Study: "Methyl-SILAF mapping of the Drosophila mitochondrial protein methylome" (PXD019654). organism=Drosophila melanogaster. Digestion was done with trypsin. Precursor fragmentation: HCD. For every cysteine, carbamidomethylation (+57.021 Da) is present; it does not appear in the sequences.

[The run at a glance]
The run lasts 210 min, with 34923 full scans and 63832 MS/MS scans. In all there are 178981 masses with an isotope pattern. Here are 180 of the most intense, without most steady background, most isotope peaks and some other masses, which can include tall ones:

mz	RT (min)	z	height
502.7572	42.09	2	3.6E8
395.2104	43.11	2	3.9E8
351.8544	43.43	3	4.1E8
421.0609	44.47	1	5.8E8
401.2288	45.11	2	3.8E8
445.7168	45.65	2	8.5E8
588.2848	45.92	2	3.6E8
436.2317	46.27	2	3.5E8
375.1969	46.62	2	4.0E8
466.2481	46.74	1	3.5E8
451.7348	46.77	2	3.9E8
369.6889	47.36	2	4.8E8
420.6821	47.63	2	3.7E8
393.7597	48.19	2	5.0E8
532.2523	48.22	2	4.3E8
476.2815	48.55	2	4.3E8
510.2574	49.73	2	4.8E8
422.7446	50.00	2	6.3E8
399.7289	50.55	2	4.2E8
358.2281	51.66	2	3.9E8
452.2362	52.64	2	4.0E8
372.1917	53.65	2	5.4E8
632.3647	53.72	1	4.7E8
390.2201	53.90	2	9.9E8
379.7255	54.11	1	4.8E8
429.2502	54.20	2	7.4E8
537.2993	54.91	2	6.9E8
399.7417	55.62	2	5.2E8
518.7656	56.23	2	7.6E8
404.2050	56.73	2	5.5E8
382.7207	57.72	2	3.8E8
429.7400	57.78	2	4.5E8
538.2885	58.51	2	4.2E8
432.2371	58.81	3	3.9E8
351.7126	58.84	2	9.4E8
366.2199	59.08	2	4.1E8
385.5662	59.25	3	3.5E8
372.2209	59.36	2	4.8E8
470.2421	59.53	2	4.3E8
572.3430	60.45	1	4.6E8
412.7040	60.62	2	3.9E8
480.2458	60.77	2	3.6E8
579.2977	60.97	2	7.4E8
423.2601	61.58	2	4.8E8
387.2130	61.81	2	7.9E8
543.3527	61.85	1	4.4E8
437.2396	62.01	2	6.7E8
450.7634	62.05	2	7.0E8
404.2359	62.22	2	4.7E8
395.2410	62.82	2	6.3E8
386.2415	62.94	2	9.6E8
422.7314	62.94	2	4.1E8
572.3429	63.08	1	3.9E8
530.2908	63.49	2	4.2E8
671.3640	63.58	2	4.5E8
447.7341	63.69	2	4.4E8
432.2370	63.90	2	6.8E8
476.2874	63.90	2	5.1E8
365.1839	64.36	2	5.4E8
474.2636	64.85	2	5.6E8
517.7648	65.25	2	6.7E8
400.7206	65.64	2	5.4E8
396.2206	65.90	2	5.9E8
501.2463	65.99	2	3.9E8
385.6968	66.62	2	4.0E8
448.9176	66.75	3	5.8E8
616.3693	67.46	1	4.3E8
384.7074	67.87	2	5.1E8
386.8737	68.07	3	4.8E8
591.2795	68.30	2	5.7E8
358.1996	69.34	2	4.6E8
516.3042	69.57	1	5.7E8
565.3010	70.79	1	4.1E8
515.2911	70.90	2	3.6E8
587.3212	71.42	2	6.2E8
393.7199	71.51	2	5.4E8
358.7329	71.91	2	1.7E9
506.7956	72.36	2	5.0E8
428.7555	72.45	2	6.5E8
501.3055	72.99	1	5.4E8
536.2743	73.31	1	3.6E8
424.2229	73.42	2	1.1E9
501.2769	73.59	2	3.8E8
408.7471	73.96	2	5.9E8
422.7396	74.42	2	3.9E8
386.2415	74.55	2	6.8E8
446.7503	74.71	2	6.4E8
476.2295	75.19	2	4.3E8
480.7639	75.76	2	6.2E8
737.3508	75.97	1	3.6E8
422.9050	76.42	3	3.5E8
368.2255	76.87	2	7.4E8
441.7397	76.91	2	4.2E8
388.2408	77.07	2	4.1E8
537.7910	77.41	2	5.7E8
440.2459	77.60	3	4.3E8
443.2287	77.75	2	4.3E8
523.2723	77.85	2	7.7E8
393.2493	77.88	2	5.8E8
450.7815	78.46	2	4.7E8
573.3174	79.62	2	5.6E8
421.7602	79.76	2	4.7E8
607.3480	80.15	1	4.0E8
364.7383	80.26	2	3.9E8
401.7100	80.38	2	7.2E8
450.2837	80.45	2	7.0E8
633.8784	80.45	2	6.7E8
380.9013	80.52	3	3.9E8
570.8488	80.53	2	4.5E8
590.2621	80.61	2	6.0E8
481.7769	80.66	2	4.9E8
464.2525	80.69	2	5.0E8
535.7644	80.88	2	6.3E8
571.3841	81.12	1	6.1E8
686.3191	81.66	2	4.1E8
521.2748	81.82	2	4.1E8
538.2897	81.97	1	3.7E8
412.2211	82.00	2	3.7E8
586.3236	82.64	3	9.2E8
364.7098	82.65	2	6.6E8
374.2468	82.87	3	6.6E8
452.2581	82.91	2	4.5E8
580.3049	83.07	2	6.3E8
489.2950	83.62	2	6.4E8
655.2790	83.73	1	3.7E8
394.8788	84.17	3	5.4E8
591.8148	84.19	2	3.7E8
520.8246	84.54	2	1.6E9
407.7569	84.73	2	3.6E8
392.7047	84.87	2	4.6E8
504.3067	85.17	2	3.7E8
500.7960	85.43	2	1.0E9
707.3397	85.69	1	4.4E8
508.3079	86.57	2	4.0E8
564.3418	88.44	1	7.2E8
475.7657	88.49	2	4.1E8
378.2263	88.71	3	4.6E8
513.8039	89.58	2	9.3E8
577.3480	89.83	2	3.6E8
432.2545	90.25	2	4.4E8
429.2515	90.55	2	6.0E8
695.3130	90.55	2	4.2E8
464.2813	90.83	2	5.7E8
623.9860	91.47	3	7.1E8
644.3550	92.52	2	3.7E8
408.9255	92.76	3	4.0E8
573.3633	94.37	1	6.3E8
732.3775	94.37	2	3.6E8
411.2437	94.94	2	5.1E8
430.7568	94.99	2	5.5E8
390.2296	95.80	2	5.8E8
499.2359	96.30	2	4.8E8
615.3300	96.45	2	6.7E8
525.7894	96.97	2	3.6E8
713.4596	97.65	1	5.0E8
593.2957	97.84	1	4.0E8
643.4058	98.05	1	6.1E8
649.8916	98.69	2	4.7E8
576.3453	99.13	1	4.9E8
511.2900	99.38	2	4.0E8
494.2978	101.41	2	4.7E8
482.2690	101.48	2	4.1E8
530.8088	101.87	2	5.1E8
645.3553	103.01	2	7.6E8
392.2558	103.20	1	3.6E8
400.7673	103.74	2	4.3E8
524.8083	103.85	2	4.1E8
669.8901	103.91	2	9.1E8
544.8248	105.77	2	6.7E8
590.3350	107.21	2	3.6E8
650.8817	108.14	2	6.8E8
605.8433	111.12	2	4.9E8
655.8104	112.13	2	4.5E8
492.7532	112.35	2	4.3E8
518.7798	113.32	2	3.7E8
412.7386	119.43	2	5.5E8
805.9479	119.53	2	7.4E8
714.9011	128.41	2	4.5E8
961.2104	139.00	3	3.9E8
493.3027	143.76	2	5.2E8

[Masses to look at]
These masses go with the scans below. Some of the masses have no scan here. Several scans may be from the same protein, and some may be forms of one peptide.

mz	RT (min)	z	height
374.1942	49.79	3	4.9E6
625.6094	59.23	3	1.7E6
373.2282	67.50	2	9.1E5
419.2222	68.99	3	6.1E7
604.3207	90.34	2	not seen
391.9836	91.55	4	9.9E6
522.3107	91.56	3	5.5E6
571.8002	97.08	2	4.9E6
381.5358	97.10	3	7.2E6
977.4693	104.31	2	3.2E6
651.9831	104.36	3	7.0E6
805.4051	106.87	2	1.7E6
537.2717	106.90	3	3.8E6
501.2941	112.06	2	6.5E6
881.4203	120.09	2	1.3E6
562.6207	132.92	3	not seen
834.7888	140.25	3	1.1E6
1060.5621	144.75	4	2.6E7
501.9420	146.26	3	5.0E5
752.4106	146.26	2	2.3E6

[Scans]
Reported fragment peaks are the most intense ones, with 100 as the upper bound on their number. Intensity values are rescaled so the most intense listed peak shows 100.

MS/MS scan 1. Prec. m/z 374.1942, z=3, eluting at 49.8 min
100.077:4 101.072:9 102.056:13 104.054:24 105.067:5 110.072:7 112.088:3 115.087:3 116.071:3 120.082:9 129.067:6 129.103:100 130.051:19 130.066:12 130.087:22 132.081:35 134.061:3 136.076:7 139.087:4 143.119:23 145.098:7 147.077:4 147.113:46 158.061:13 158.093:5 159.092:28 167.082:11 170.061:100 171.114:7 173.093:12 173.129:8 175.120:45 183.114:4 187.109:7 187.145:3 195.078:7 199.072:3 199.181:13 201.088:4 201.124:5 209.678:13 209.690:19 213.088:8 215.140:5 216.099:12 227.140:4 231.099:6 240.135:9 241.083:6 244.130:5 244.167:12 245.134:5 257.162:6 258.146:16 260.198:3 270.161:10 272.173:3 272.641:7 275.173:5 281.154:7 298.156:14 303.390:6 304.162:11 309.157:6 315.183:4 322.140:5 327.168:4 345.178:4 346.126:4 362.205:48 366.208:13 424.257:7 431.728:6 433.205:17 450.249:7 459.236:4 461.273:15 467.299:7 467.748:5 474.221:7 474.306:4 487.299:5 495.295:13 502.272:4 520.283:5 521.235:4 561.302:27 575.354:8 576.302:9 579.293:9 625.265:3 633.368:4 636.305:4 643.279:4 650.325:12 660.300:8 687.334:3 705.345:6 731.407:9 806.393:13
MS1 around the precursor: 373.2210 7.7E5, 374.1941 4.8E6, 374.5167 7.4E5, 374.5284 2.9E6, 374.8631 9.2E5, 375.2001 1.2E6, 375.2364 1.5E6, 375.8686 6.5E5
Fragment matches:
mz,ion
129.103,y1-H2O
362.205,y3
147.113,y1
159.092,immonium W
130.087,y1-NH3
258.146,y2-NH3
461.273,y4
298.156,b2-NH3
102.056,immonium E
806.393,y7
173.093,y3-NH3++
101.072,immonium Q
576.302,y5
660.300,b5
474.221,internal KTED
705.345,y6
257.162,y2-H2O
275.173,y2
467.748,y8++
322.140,b5-NH3++
158.093,b2++
346.126,internal TED
643.279,b5-NH3
459.236,y8-NH3++
315.183,b2
345.178,y3-NH3
687.334,y6-H2O
Putative peptide: WKTEDVSQK
Est. probability: 99%
Protein: Holocytochrome c-type synthase (Cchl, Q9VD55)

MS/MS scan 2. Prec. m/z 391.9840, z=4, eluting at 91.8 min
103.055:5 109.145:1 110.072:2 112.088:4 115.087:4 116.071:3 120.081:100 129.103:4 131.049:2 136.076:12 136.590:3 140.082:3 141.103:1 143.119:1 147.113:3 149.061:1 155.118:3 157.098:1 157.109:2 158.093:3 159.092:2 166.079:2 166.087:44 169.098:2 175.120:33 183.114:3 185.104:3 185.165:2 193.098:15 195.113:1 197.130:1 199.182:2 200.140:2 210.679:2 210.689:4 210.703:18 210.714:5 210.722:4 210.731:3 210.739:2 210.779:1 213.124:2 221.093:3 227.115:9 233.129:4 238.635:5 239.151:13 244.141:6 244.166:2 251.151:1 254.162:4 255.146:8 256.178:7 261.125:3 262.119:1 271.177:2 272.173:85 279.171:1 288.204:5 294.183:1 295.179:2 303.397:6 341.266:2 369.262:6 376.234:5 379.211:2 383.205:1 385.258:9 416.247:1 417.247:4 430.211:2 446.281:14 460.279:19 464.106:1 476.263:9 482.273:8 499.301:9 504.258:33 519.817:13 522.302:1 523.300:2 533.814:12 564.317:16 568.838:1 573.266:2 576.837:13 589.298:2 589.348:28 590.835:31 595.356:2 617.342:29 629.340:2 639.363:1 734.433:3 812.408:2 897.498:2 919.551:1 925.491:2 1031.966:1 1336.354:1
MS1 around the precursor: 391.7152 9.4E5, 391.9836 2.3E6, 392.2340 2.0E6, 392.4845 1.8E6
Fragment matches:
mz,ion
120.081,immonium F
272.173,y2
175.120,y1
590.835,b10++
460.279,b8++
239.151,b2-NH3
533.814,b9++
499.301,y4
385.258,y3
255.146,y2-NH3
482.273,y4-NH3
256.178,b2
369.262,b3
376.234,b6++
254.162,y2-H2O
112.088,immonium R-NH3
158.093,y1-NH3
734.433,b6-NH3
136.590,y2++
341.266,a3
595.356,b5
629.340,y5-NH3
169.098,internal PA
157.109,y1-H2O
430.211,internal PAFN
262.119,internal FN
383.205,internal PER
416.247,b7-NH3++
919.551,b8
141.103,internal PA-CO
Putative peptide: VRLPERPAFNLPR
Est. probability: 99%
Protein: Large ribosomal subunit protein mL37 (mRpL37, Q9VGW9)

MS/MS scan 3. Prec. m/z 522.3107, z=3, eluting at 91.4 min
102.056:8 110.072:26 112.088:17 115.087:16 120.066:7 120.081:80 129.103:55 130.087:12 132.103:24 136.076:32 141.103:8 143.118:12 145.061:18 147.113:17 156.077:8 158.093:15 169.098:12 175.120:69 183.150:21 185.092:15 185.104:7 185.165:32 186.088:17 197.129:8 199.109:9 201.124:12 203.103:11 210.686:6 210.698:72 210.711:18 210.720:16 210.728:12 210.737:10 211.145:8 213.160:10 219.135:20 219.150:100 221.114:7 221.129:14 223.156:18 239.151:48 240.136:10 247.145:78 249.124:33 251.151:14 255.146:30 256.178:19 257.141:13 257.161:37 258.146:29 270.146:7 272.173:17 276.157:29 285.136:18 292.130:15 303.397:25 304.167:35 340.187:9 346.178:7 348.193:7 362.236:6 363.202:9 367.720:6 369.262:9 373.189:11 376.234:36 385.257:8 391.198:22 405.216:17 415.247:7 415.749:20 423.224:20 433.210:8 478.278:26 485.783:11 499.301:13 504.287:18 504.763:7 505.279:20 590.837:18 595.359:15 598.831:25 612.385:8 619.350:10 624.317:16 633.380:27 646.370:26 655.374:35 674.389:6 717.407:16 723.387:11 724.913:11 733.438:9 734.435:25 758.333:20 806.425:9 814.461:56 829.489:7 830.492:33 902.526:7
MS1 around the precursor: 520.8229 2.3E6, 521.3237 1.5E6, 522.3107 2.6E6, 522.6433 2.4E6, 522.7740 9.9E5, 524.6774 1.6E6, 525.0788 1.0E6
The same neutral mass as scan 2, at another charge and at about the same time. Recurring here: that scan's b3, b5, b6++, b10++, y1, y2, y3 and y4.
Fragment matches:
mz,ion
120.081,immonium F
175.120,y1
814.461,y7
239.151,b2-NH3
376.234,b6++
655.374,y11++
255.146,y2-NH3
646.370,y5
598.831,y10++
734.435,b6-NH3
256.178,b2
590.837,b10++
272.173,y2
112.088,immonium R-NH3
717.407,y6
595.359,b5
158.093,y1-NH3
499.301,y4
724.913,y12-NH3++
485.783,y8++
369.262,b3
340.187,internal LPE
102.056,immonium E
385.257,y3
902.526,b8-NH3
367.720,b6-NH3++
Putative peptide: VRLPERPAFNLPR
Est. probability: 99%
Protein: Large ribosomal subunit protein mL37 (mRpL37, Q9VGW9)

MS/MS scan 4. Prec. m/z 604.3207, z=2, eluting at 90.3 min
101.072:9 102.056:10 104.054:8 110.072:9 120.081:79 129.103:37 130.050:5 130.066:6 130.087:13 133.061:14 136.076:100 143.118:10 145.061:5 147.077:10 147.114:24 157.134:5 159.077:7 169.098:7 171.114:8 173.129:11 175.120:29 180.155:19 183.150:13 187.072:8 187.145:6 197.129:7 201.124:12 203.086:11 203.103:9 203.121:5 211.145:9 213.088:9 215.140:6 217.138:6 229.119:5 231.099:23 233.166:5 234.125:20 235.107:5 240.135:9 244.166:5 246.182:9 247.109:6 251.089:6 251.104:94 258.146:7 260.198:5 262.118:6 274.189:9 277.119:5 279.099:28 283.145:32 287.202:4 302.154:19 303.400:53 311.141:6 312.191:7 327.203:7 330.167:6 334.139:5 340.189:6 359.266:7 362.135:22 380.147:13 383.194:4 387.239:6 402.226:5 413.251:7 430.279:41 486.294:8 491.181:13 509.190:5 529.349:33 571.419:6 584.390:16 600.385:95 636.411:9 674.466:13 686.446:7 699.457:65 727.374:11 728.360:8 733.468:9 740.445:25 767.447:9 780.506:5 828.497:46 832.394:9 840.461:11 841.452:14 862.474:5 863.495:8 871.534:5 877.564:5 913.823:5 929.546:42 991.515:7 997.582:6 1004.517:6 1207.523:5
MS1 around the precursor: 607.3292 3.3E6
Fragment matches:
mz,ion
136.076,immonium Y
600.385,y6
251.104,a2
699.457,y7
828.497,y8
929.546,y9
430.279,y4
529.349,y5
175.120,y1
279.099,b2
231.099,internal TE
362.135,b3-H2O
380.147,b3
491.181,b4-H2O
201.124,internal EV-CO
143.118,internal VA-CO
102.056,immonium E
213.088,internal TE-H2O
203.103,internal TE-CO
274.189,y2
171.114,internal VA
413.251,y4-NH3
327.203,internal VAVG
330.167,internal TEV
229.119,internal EV
509.190,b4
Putative peptide: DYTEVAVGVVR
Est. probability: 99%
Protein: RE03721p (Timm29, Q9W4R8)

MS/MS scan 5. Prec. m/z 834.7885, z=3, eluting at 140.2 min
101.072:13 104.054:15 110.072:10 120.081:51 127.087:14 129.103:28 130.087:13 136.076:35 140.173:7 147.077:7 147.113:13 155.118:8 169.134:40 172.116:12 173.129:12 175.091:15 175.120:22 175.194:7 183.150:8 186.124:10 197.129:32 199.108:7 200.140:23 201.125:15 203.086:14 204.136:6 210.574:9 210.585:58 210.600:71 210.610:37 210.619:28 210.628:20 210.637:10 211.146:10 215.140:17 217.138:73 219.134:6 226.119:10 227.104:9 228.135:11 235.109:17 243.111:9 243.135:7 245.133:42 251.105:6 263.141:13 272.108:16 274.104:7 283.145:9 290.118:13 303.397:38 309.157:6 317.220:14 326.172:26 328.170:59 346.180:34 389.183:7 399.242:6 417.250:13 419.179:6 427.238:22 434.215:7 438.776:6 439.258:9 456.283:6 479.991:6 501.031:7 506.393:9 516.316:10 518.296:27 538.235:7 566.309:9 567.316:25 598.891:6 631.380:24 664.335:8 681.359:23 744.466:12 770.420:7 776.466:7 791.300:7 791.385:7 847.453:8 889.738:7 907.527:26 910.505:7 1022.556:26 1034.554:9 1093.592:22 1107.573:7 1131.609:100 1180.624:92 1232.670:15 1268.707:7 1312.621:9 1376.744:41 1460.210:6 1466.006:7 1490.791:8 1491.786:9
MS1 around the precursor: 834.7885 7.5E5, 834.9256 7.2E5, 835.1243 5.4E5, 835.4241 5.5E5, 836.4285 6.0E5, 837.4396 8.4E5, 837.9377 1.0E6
Fragment matches:
mz,ion
1180.624,y10
217.138,a2
328.170,b3-H2O
245.133,b2
1376.744,y12
136.076,immonium Y
346.180,b3
518.296,y4
907.527,y7
326.172,internal PVE
1022.556,y8
567.316,internal PVELQ
631.380,y5
681.359,internal PVELQN
175.120,y1
1093.592,y9
427.238,b4-H2O
104.054,immonium M
101.072,immonium Q
417.250,y3
744.466,y6
1491.786,y13 M+1
439.258,internal PVEL
1490.791,y13
770.420,b7
274.104,internal SAD
Putative peptide: MITVPVELQNPVSADYLLTLER as its M+1 isotope
Est. probability: 98%
Protein: RE03721p (Timm29, Q9W4R8)

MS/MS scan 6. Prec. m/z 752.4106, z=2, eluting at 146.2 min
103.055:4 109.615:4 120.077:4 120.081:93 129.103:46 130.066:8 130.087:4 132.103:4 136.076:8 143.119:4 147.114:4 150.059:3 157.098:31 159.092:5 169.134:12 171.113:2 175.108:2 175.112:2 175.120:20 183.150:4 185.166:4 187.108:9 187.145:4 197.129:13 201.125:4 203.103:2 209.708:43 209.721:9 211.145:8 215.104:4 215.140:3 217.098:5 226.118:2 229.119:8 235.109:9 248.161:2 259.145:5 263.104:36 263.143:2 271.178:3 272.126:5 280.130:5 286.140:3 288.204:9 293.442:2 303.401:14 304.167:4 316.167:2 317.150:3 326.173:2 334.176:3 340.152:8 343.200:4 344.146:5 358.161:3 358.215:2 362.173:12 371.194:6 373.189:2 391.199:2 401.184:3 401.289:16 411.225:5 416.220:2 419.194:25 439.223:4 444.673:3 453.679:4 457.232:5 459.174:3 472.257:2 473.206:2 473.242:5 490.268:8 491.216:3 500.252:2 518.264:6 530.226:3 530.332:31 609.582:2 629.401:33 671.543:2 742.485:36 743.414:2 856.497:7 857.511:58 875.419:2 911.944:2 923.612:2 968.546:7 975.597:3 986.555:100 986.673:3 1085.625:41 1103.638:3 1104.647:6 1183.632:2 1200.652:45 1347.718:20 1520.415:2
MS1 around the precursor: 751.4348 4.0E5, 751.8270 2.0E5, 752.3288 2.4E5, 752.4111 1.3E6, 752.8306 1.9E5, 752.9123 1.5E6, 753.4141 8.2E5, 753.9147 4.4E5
Fragment matches:
mz,ion
986.555,y8
120.081,immonium F
857.511,y7
129.103,a2
1200.652,y10
1085.625,y9
742.485,y6
263.104,internal FD
629.401,y5
157.098,b2
530.332,y4
419.194,b4
1347.718,y11
175.120,y1
401.289,y3
362.173,internal VFD
288.204,y2
187.108,internal DV-CO
235.109,internal FD-CO
229.119,internal VE
490.268,a5
340.152,internal EDL-H2O
968.546,y8-H2O
518.264,b5
344.146,internal DVE
457.232,internal VEDL
304.167,b3
215.104,internal DV
201.125,internal VE-CO
271.178,y2-NH3
401.184,b4-H2O
491.216,internal FDVE
459.174,internal DVED
358.161,internal EDL
1183.632,y10-NH3
391.199,a4
500.252,b5-H2O
875.419,b8
Putative peptide: GVFDVEDLVELLR
Est. probability: 99%
Protein: Mitochondrial assembly of ribosomal large subunit protein 1 (312, Q9U3Y9)

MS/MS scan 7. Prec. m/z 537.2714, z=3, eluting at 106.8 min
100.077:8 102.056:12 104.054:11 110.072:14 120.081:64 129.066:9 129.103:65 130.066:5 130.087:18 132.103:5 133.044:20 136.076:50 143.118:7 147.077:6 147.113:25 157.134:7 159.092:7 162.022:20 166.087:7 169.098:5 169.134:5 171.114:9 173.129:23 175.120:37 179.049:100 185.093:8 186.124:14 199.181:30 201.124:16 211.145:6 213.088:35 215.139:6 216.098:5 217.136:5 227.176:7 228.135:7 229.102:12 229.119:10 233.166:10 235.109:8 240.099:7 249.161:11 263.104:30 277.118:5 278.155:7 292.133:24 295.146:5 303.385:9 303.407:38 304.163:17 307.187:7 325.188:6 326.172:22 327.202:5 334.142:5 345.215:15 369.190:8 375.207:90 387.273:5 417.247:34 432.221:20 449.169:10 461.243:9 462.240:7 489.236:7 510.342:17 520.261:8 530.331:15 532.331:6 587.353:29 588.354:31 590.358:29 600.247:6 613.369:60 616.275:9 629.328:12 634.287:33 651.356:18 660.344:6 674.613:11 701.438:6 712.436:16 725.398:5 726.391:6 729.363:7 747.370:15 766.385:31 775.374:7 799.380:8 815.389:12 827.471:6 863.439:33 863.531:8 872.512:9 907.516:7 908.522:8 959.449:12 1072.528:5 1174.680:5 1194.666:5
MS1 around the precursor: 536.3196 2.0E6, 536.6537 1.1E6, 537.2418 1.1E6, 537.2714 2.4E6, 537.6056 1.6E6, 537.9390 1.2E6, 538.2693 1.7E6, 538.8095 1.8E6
Fragment matches:
mz,ion
375.207,y3
129.103,y1-H2O
120.081,immonium F
136.076,immonium Y
863.439,y7
634.287,b6
766.385,y6
147.113,y1
326.172,internal DLP
432.221,y7++
651.356,y5
130.087,y1-NH3
747.370,b7
186.124,b2
102.056,immonium E
959.449,b9
104.054,immonium M
449.169,internal FEGD
616.275,b6-H2O
520.261,y4-H2O
278.155,y2
462.240,b4
489.236,internal PDLY
729.363,b7-H2O
169.098,b2-NH3
334.142,internal FEG
1072.528,b10
Putative peptide: GKFEGDLPDLYPMK
Est. probability: 99%
Protein: Large ribosomal subunit protein mL37 (mRpL37, Q9VGW9)

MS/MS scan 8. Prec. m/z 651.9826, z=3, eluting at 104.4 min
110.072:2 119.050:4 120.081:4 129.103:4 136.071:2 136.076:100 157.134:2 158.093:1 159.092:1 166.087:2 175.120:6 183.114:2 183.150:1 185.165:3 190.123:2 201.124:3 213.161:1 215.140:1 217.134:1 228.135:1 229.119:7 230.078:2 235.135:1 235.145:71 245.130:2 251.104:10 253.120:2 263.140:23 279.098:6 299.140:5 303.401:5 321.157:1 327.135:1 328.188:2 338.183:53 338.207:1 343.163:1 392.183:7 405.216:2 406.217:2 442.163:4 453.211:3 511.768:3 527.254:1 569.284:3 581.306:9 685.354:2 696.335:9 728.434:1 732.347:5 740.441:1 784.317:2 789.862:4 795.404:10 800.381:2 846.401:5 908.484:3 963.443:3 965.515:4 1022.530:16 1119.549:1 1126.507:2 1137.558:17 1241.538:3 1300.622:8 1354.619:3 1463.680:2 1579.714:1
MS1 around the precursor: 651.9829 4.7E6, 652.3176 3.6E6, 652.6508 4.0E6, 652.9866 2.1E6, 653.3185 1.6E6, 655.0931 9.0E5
Fragment matches:
mz,ion
136.076,immonium Y
235.145,a2
338.183,y2
263.140,b2
1137.558,y10
1022.530,y9
795.404,y6
251.104,internal DY-CO
581.306,y4
696.335,y5
1300.622,y11
229.119,internal ID
392.183,internal IDY
279.098,internal DY
175.120,y1
299.140,internal YY-CO
846.401,y14++
732.347,y12++
442.163,internal DYY
965.515,y8
789.862,y13++
511.768,y9++
201.124,internal ID-CO
185.165,internal VI-CO
908.484,y7
453.211,y3
569.284,y10++
328.188,internal VID
230.078,internal DGG
245.130,b2-H2O
1463.680,y12
327.135,internal YY
343.163,internal DGGL
1119.549,y10-H2O
158.093,y1-NH3
213.161,internal VI
321.157,y2-NH3
228.135,internal GGL
Putative peptide: YVIDYYDGGLVDKDYR
Est. probability: 99%
Protein: Holocytochrome c-type synthase (Cchl, Q9VD55)

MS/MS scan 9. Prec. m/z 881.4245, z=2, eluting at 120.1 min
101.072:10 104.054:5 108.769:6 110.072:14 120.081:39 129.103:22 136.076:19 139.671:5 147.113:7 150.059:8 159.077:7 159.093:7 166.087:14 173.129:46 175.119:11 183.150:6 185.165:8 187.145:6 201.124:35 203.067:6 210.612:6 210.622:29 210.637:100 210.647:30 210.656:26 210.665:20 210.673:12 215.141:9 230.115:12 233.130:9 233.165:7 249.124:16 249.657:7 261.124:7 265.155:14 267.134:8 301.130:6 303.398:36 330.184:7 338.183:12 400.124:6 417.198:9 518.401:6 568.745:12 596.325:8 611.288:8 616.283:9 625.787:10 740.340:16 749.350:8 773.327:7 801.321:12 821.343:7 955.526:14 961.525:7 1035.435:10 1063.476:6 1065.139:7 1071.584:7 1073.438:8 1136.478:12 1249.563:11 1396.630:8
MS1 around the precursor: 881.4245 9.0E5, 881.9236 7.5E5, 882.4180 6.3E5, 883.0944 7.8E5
Fragment matches:
mz,ion
120.081,immonium F
740.340,b13-H2O++
166.087,y1
265.155,y2
110.072,immonium H
1136.478,b10
568.745,b10++
801.321,b7
1249.563,b11
1035.435,b9
417.198,b4
616.283,b11-H2O++
749.350,b13++
1396.630,b12
596.325,internal PHTIF
773.327,a7
961.525,y8
203.067,b2
Putative peptide: SDITCSHPHTIFTVF
Est. probability: 99%
Protein: Large ribosomal subunit protein mL37 (mRpL37, Q9VGW9)

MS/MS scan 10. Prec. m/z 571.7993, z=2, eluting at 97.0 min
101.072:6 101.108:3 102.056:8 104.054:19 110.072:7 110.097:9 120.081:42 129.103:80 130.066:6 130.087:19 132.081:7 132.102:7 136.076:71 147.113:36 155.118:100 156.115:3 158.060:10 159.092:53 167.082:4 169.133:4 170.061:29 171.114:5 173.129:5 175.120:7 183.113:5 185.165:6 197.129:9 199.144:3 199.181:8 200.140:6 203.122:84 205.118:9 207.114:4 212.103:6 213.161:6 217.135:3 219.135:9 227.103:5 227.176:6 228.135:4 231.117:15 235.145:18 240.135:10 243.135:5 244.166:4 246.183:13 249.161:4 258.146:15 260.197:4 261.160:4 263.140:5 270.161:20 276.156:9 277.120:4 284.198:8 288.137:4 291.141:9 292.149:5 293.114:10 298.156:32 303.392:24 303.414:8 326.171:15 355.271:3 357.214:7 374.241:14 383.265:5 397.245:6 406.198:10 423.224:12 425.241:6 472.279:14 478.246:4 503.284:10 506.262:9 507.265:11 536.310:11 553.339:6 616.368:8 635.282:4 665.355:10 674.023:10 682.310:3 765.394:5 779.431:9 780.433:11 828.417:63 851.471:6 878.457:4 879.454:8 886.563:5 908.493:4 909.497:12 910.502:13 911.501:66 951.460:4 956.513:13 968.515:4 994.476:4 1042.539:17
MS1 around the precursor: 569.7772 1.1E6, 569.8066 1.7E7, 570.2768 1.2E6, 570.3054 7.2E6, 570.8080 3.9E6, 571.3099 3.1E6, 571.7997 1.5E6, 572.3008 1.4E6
Fragment matches:
mz,ion
129.103,y1-H2O
136.076,immonium Y
828.417,y6
159.092,immonium W
120.081,immonium F
147.113,y1
298.156,b2-NH3
130.087,y1-NH3
258.146,y2-H2O
956.513,y7
423.224,y3
536.310,y4
406.198,y3-NH3
665.355,y5
276.156,y2
102.056,immonium E
478.246,b3
101.108,immonium K
Putative peptide: WKYELFEK
Est. probability: 99%
Protein: Holocytochrome c-type synthase (Cchl, Q9VD55)

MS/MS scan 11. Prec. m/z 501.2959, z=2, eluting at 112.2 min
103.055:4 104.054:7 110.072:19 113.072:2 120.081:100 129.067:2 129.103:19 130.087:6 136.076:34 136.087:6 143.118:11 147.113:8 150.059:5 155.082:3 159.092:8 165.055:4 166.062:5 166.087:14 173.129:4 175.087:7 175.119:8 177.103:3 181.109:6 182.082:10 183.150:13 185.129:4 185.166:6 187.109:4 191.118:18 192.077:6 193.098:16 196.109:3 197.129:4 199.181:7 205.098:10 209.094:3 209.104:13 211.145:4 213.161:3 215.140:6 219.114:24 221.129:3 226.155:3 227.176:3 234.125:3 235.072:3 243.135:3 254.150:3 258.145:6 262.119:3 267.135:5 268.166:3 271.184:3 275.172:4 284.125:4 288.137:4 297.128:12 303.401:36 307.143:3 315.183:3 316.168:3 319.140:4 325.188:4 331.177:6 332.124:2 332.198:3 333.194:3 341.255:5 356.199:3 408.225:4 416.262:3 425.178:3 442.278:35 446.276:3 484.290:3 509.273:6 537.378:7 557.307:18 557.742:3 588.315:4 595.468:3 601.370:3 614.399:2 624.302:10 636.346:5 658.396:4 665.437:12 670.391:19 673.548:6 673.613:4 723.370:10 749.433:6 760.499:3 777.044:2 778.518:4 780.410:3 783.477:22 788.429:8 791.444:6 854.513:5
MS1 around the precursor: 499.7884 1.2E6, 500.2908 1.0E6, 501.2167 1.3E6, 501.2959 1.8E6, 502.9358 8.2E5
Fragment matches:
mz,ion
120.081,immonium F
442.278,y4
219.114,b2
783.477,y7
670.391,y6
191.118,a2
557.307,y5
854.513,y8
187.109,y2
484.290,internal LDVR
332.198,b3
Putative peptide: FALLDVRPA
Est. probability: 99%
Protein: Holocytochrome c-type synthase (Cchl, Q9VD55)

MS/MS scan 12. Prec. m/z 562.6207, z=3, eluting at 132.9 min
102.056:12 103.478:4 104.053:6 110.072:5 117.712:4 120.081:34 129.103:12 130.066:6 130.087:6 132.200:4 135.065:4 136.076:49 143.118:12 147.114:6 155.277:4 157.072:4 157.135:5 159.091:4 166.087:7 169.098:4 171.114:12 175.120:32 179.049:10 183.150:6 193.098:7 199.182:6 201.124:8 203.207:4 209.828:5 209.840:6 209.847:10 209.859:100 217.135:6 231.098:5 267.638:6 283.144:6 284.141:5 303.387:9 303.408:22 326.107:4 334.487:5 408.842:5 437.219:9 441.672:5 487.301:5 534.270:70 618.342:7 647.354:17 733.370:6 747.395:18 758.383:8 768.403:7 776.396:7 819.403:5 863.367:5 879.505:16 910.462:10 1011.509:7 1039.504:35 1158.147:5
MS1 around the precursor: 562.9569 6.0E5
Fragment matches:
mz,ion
534.270,y4
136.076,immonium Y
1039.504,b8
120.081,immonium F
175.120,y1
747.395,b6
647.354,y5
143.118,internal LG-CO
102.056,immonium E
171.114,internal LG
910.462,b7
437.219,y3
758.383,y6-H2O
776.396,y6
1011.509,a8
267.638,y4++
159.091,immonium W
Putative peptide: FRSWLGYELPFDR
Est. probability: 95%
Protein: Holocytochrome c-type synthase (Cchl, Q9VD55)

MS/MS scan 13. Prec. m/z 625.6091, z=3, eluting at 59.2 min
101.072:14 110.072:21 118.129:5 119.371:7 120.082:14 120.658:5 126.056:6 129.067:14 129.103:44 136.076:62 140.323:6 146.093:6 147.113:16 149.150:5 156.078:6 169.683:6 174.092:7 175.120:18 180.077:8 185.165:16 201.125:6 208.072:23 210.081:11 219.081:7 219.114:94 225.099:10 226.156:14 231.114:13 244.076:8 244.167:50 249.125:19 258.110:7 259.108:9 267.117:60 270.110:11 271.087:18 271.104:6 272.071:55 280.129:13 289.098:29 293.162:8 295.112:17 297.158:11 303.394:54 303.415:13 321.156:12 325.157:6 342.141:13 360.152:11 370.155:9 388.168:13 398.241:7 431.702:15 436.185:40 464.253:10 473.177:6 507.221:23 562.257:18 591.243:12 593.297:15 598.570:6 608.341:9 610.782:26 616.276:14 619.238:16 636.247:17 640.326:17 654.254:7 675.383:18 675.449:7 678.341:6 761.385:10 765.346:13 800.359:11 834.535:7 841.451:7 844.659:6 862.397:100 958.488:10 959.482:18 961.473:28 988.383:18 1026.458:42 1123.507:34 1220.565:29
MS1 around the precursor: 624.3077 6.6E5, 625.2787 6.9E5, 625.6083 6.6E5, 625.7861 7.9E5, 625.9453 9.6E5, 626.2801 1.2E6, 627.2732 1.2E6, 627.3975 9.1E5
Fragment matches:
mz,ion
136.076,immonium Y
267.117,a2
129.103,y1-H2O
1026.458,y8
1123.507,y9
1220.565,y10
610.782,y10++
110.072,immonium H
562.257,y9++
640.326,y5
636.247,b7-H2O
295.112,b2
147.113,y1
101.072,immonium Q
800.359,y6
654.254,b7
Putative peptide: YMSGSGAPPPECPMHQK as its M+1 isotope
Est. probability: 90%
Protein: Holocytochrome c-type synthase (Cchl, Q9VD55)

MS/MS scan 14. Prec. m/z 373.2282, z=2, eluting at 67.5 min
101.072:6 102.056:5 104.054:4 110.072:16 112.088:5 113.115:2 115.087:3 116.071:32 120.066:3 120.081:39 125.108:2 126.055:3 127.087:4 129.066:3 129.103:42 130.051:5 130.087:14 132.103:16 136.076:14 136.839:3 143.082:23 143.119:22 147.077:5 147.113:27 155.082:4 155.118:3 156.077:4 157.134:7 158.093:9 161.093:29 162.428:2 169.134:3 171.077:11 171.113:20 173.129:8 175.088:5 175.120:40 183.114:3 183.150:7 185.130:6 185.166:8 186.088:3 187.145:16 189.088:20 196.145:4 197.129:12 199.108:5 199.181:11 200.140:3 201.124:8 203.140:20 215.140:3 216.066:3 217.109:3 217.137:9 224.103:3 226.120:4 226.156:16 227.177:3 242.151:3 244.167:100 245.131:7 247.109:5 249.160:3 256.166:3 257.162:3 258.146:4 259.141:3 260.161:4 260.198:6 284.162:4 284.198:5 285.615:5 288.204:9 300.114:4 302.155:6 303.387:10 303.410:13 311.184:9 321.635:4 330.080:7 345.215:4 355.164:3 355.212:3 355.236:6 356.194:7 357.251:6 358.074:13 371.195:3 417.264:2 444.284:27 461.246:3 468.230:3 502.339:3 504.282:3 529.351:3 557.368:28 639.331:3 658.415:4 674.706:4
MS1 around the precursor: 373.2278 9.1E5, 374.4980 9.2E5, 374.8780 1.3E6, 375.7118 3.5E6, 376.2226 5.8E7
Fragment matches:
mz,ion
244.167,y2
129.103,y1-H2O
161.093,a2
557.368,y5
147.113,y1
444.284,y4
189.088,b2
226.156,y2-H2O
130.087,y1-NH3
171.077,b2-H2O
357.251,y3
658.415,y6
284.162,b3-H2O
371.195,b4-H2O
Putative peptide: STISIPK
Est. probability: 99%
Protein: Large ribosomal subunit protein mL37 (mRpL37, Q9VGW9)

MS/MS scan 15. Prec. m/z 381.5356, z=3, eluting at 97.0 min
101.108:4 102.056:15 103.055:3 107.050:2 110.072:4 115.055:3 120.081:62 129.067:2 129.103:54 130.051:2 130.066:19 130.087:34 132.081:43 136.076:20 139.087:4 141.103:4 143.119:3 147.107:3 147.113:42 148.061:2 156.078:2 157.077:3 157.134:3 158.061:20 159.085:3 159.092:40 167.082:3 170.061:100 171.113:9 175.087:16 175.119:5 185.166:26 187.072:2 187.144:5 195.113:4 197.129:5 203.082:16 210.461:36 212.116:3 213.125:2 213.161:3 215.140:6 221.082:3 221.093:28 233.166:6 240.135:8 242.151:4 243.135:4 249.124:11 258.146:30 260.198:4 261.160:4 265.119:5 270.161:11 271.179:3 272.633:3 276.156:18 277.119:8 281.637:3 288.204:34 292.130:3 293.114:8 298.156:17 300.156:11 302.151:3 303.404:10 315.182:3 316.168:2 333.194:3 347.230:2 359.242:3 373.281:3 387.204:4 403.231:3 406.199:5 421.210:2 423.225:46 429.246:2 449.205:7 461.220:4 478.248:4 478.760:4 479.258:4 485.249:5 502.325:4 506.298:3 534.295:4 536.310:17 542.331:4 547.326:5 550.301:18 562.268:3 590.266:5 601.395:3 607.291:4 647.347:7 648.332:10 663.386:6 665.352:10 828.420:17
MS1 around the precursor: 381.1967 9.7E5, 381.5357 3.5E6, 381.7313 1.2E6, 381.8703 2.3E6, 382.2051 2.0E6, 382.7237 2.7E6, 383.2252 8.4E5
The same neutral mass as scan 10, at another charge and at about the same time. The peaks in common include that scan's b3, y1, y2, y3, y4, y5 and y6.
Fragment matches:
mz,ion
120.081,immonium F
129.103,y1-H2O
423.225,y3
147.113,y1
159.092,immonium W
130.087,y1-NH3
258.146,y2-H2O
136.076,immonium Y
276.156,y2
298.156,b2-NH3
828.420,y6
536.310,y4
102.056,immonium E
665.352,y5
648.332,y5-NH3
647.347,y5-H2O
590.266,b4-NH3
406.199,y3-NH3
478.248,b3
607.291,b4
534.295,internal KYEL
461.220,b3-NH3
101.108,immonium K
479.258,y7++ M+1
478.760,y7++
315.182,b2
212.116,y3++
421.210,internal KYE
Putative peptide: WKYELFEK
Est. probability: 99%
Protein: Holocytochrome c-type synthase (Cchl, Q9VD55)

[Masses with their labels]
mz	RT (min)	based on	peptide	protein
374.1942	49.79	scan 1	WKTEDVSQK	Cchl
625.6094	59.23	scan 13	YMSGSGAPPPECPMHQK as its M+1 isotope	Cchl
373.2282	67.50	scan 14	STISIPK	mRpL37
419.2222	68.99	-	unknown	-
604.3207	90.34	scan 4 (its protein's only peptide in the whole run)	DYTEVAVGVVR	Timm29 (rests on one peptide)
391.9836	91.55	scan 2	VRLPERPAFNLPR	mRpL37
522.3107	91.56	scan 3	VRLPERPAFNLPR	mRpL37
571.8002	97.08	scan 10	WKYELFEK	Cchl
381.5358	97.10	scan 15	WKYELFEK	Cchl
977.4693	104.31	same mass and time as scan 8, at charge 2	YVIDYYDGGLVDKDYR	Cchl
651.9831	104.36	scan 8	YVIDYYDGGLVDKDYR	Cchl
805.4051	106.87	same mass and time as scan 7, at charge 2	GKFEGDLPDLYPMK	mRpL37
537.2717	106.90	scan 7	GKFEGDLPDLYPMK	mRpL37
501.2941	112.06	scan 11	FALLDVRPA	Cchl
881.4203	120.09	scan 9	SDITCSHPHTIFTVF	mRpL37
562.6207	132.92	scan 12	FRSWLGYELPFDR	Cchl
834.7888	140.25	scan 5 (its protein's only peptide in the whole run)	MITVPVELQNPVSADYLLTLER as its M+1 isotope	Timm29 (rests on one peptide)
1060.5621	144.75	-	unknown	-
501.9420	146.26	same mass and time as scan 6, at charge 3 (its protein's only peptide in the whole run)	GVFDVEDLVELLR	Mitochondrial assembly of ribosomal large subunit protein 1 (Q9U3Y9) (rests on one peptide)
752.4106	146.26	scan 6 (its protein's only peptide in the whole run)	GVFDVEDLVELLR	Mitochondrial assembly of ribosomal large subunit protein 1 (Q9U3Y9) (rests on one peptide)

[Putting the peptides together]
- Scans 1, 8, 10, 11, 12, 13 and 15: 6 peptides of Holocytochrome c-type synthase (Cchl, Q9VD55). These scans cover residues 24-40, 132-140, 192-204, 218-242 and 260-267 of its 281 residues.
- Scans 2, 3, 7, 9 and 14: 4 peptides of Large ribosomal subunit protein mL37 (mRpL37, Q9VGW9). These scans cover residues 153-165, 238-258 and 272-286 of its 408 residues.
- Scans 4 and 5: 2 peptides of RE03721p (Timm29, Q9W4R8). These scans cover residues 45-55 and 98-119 of its 191 residues.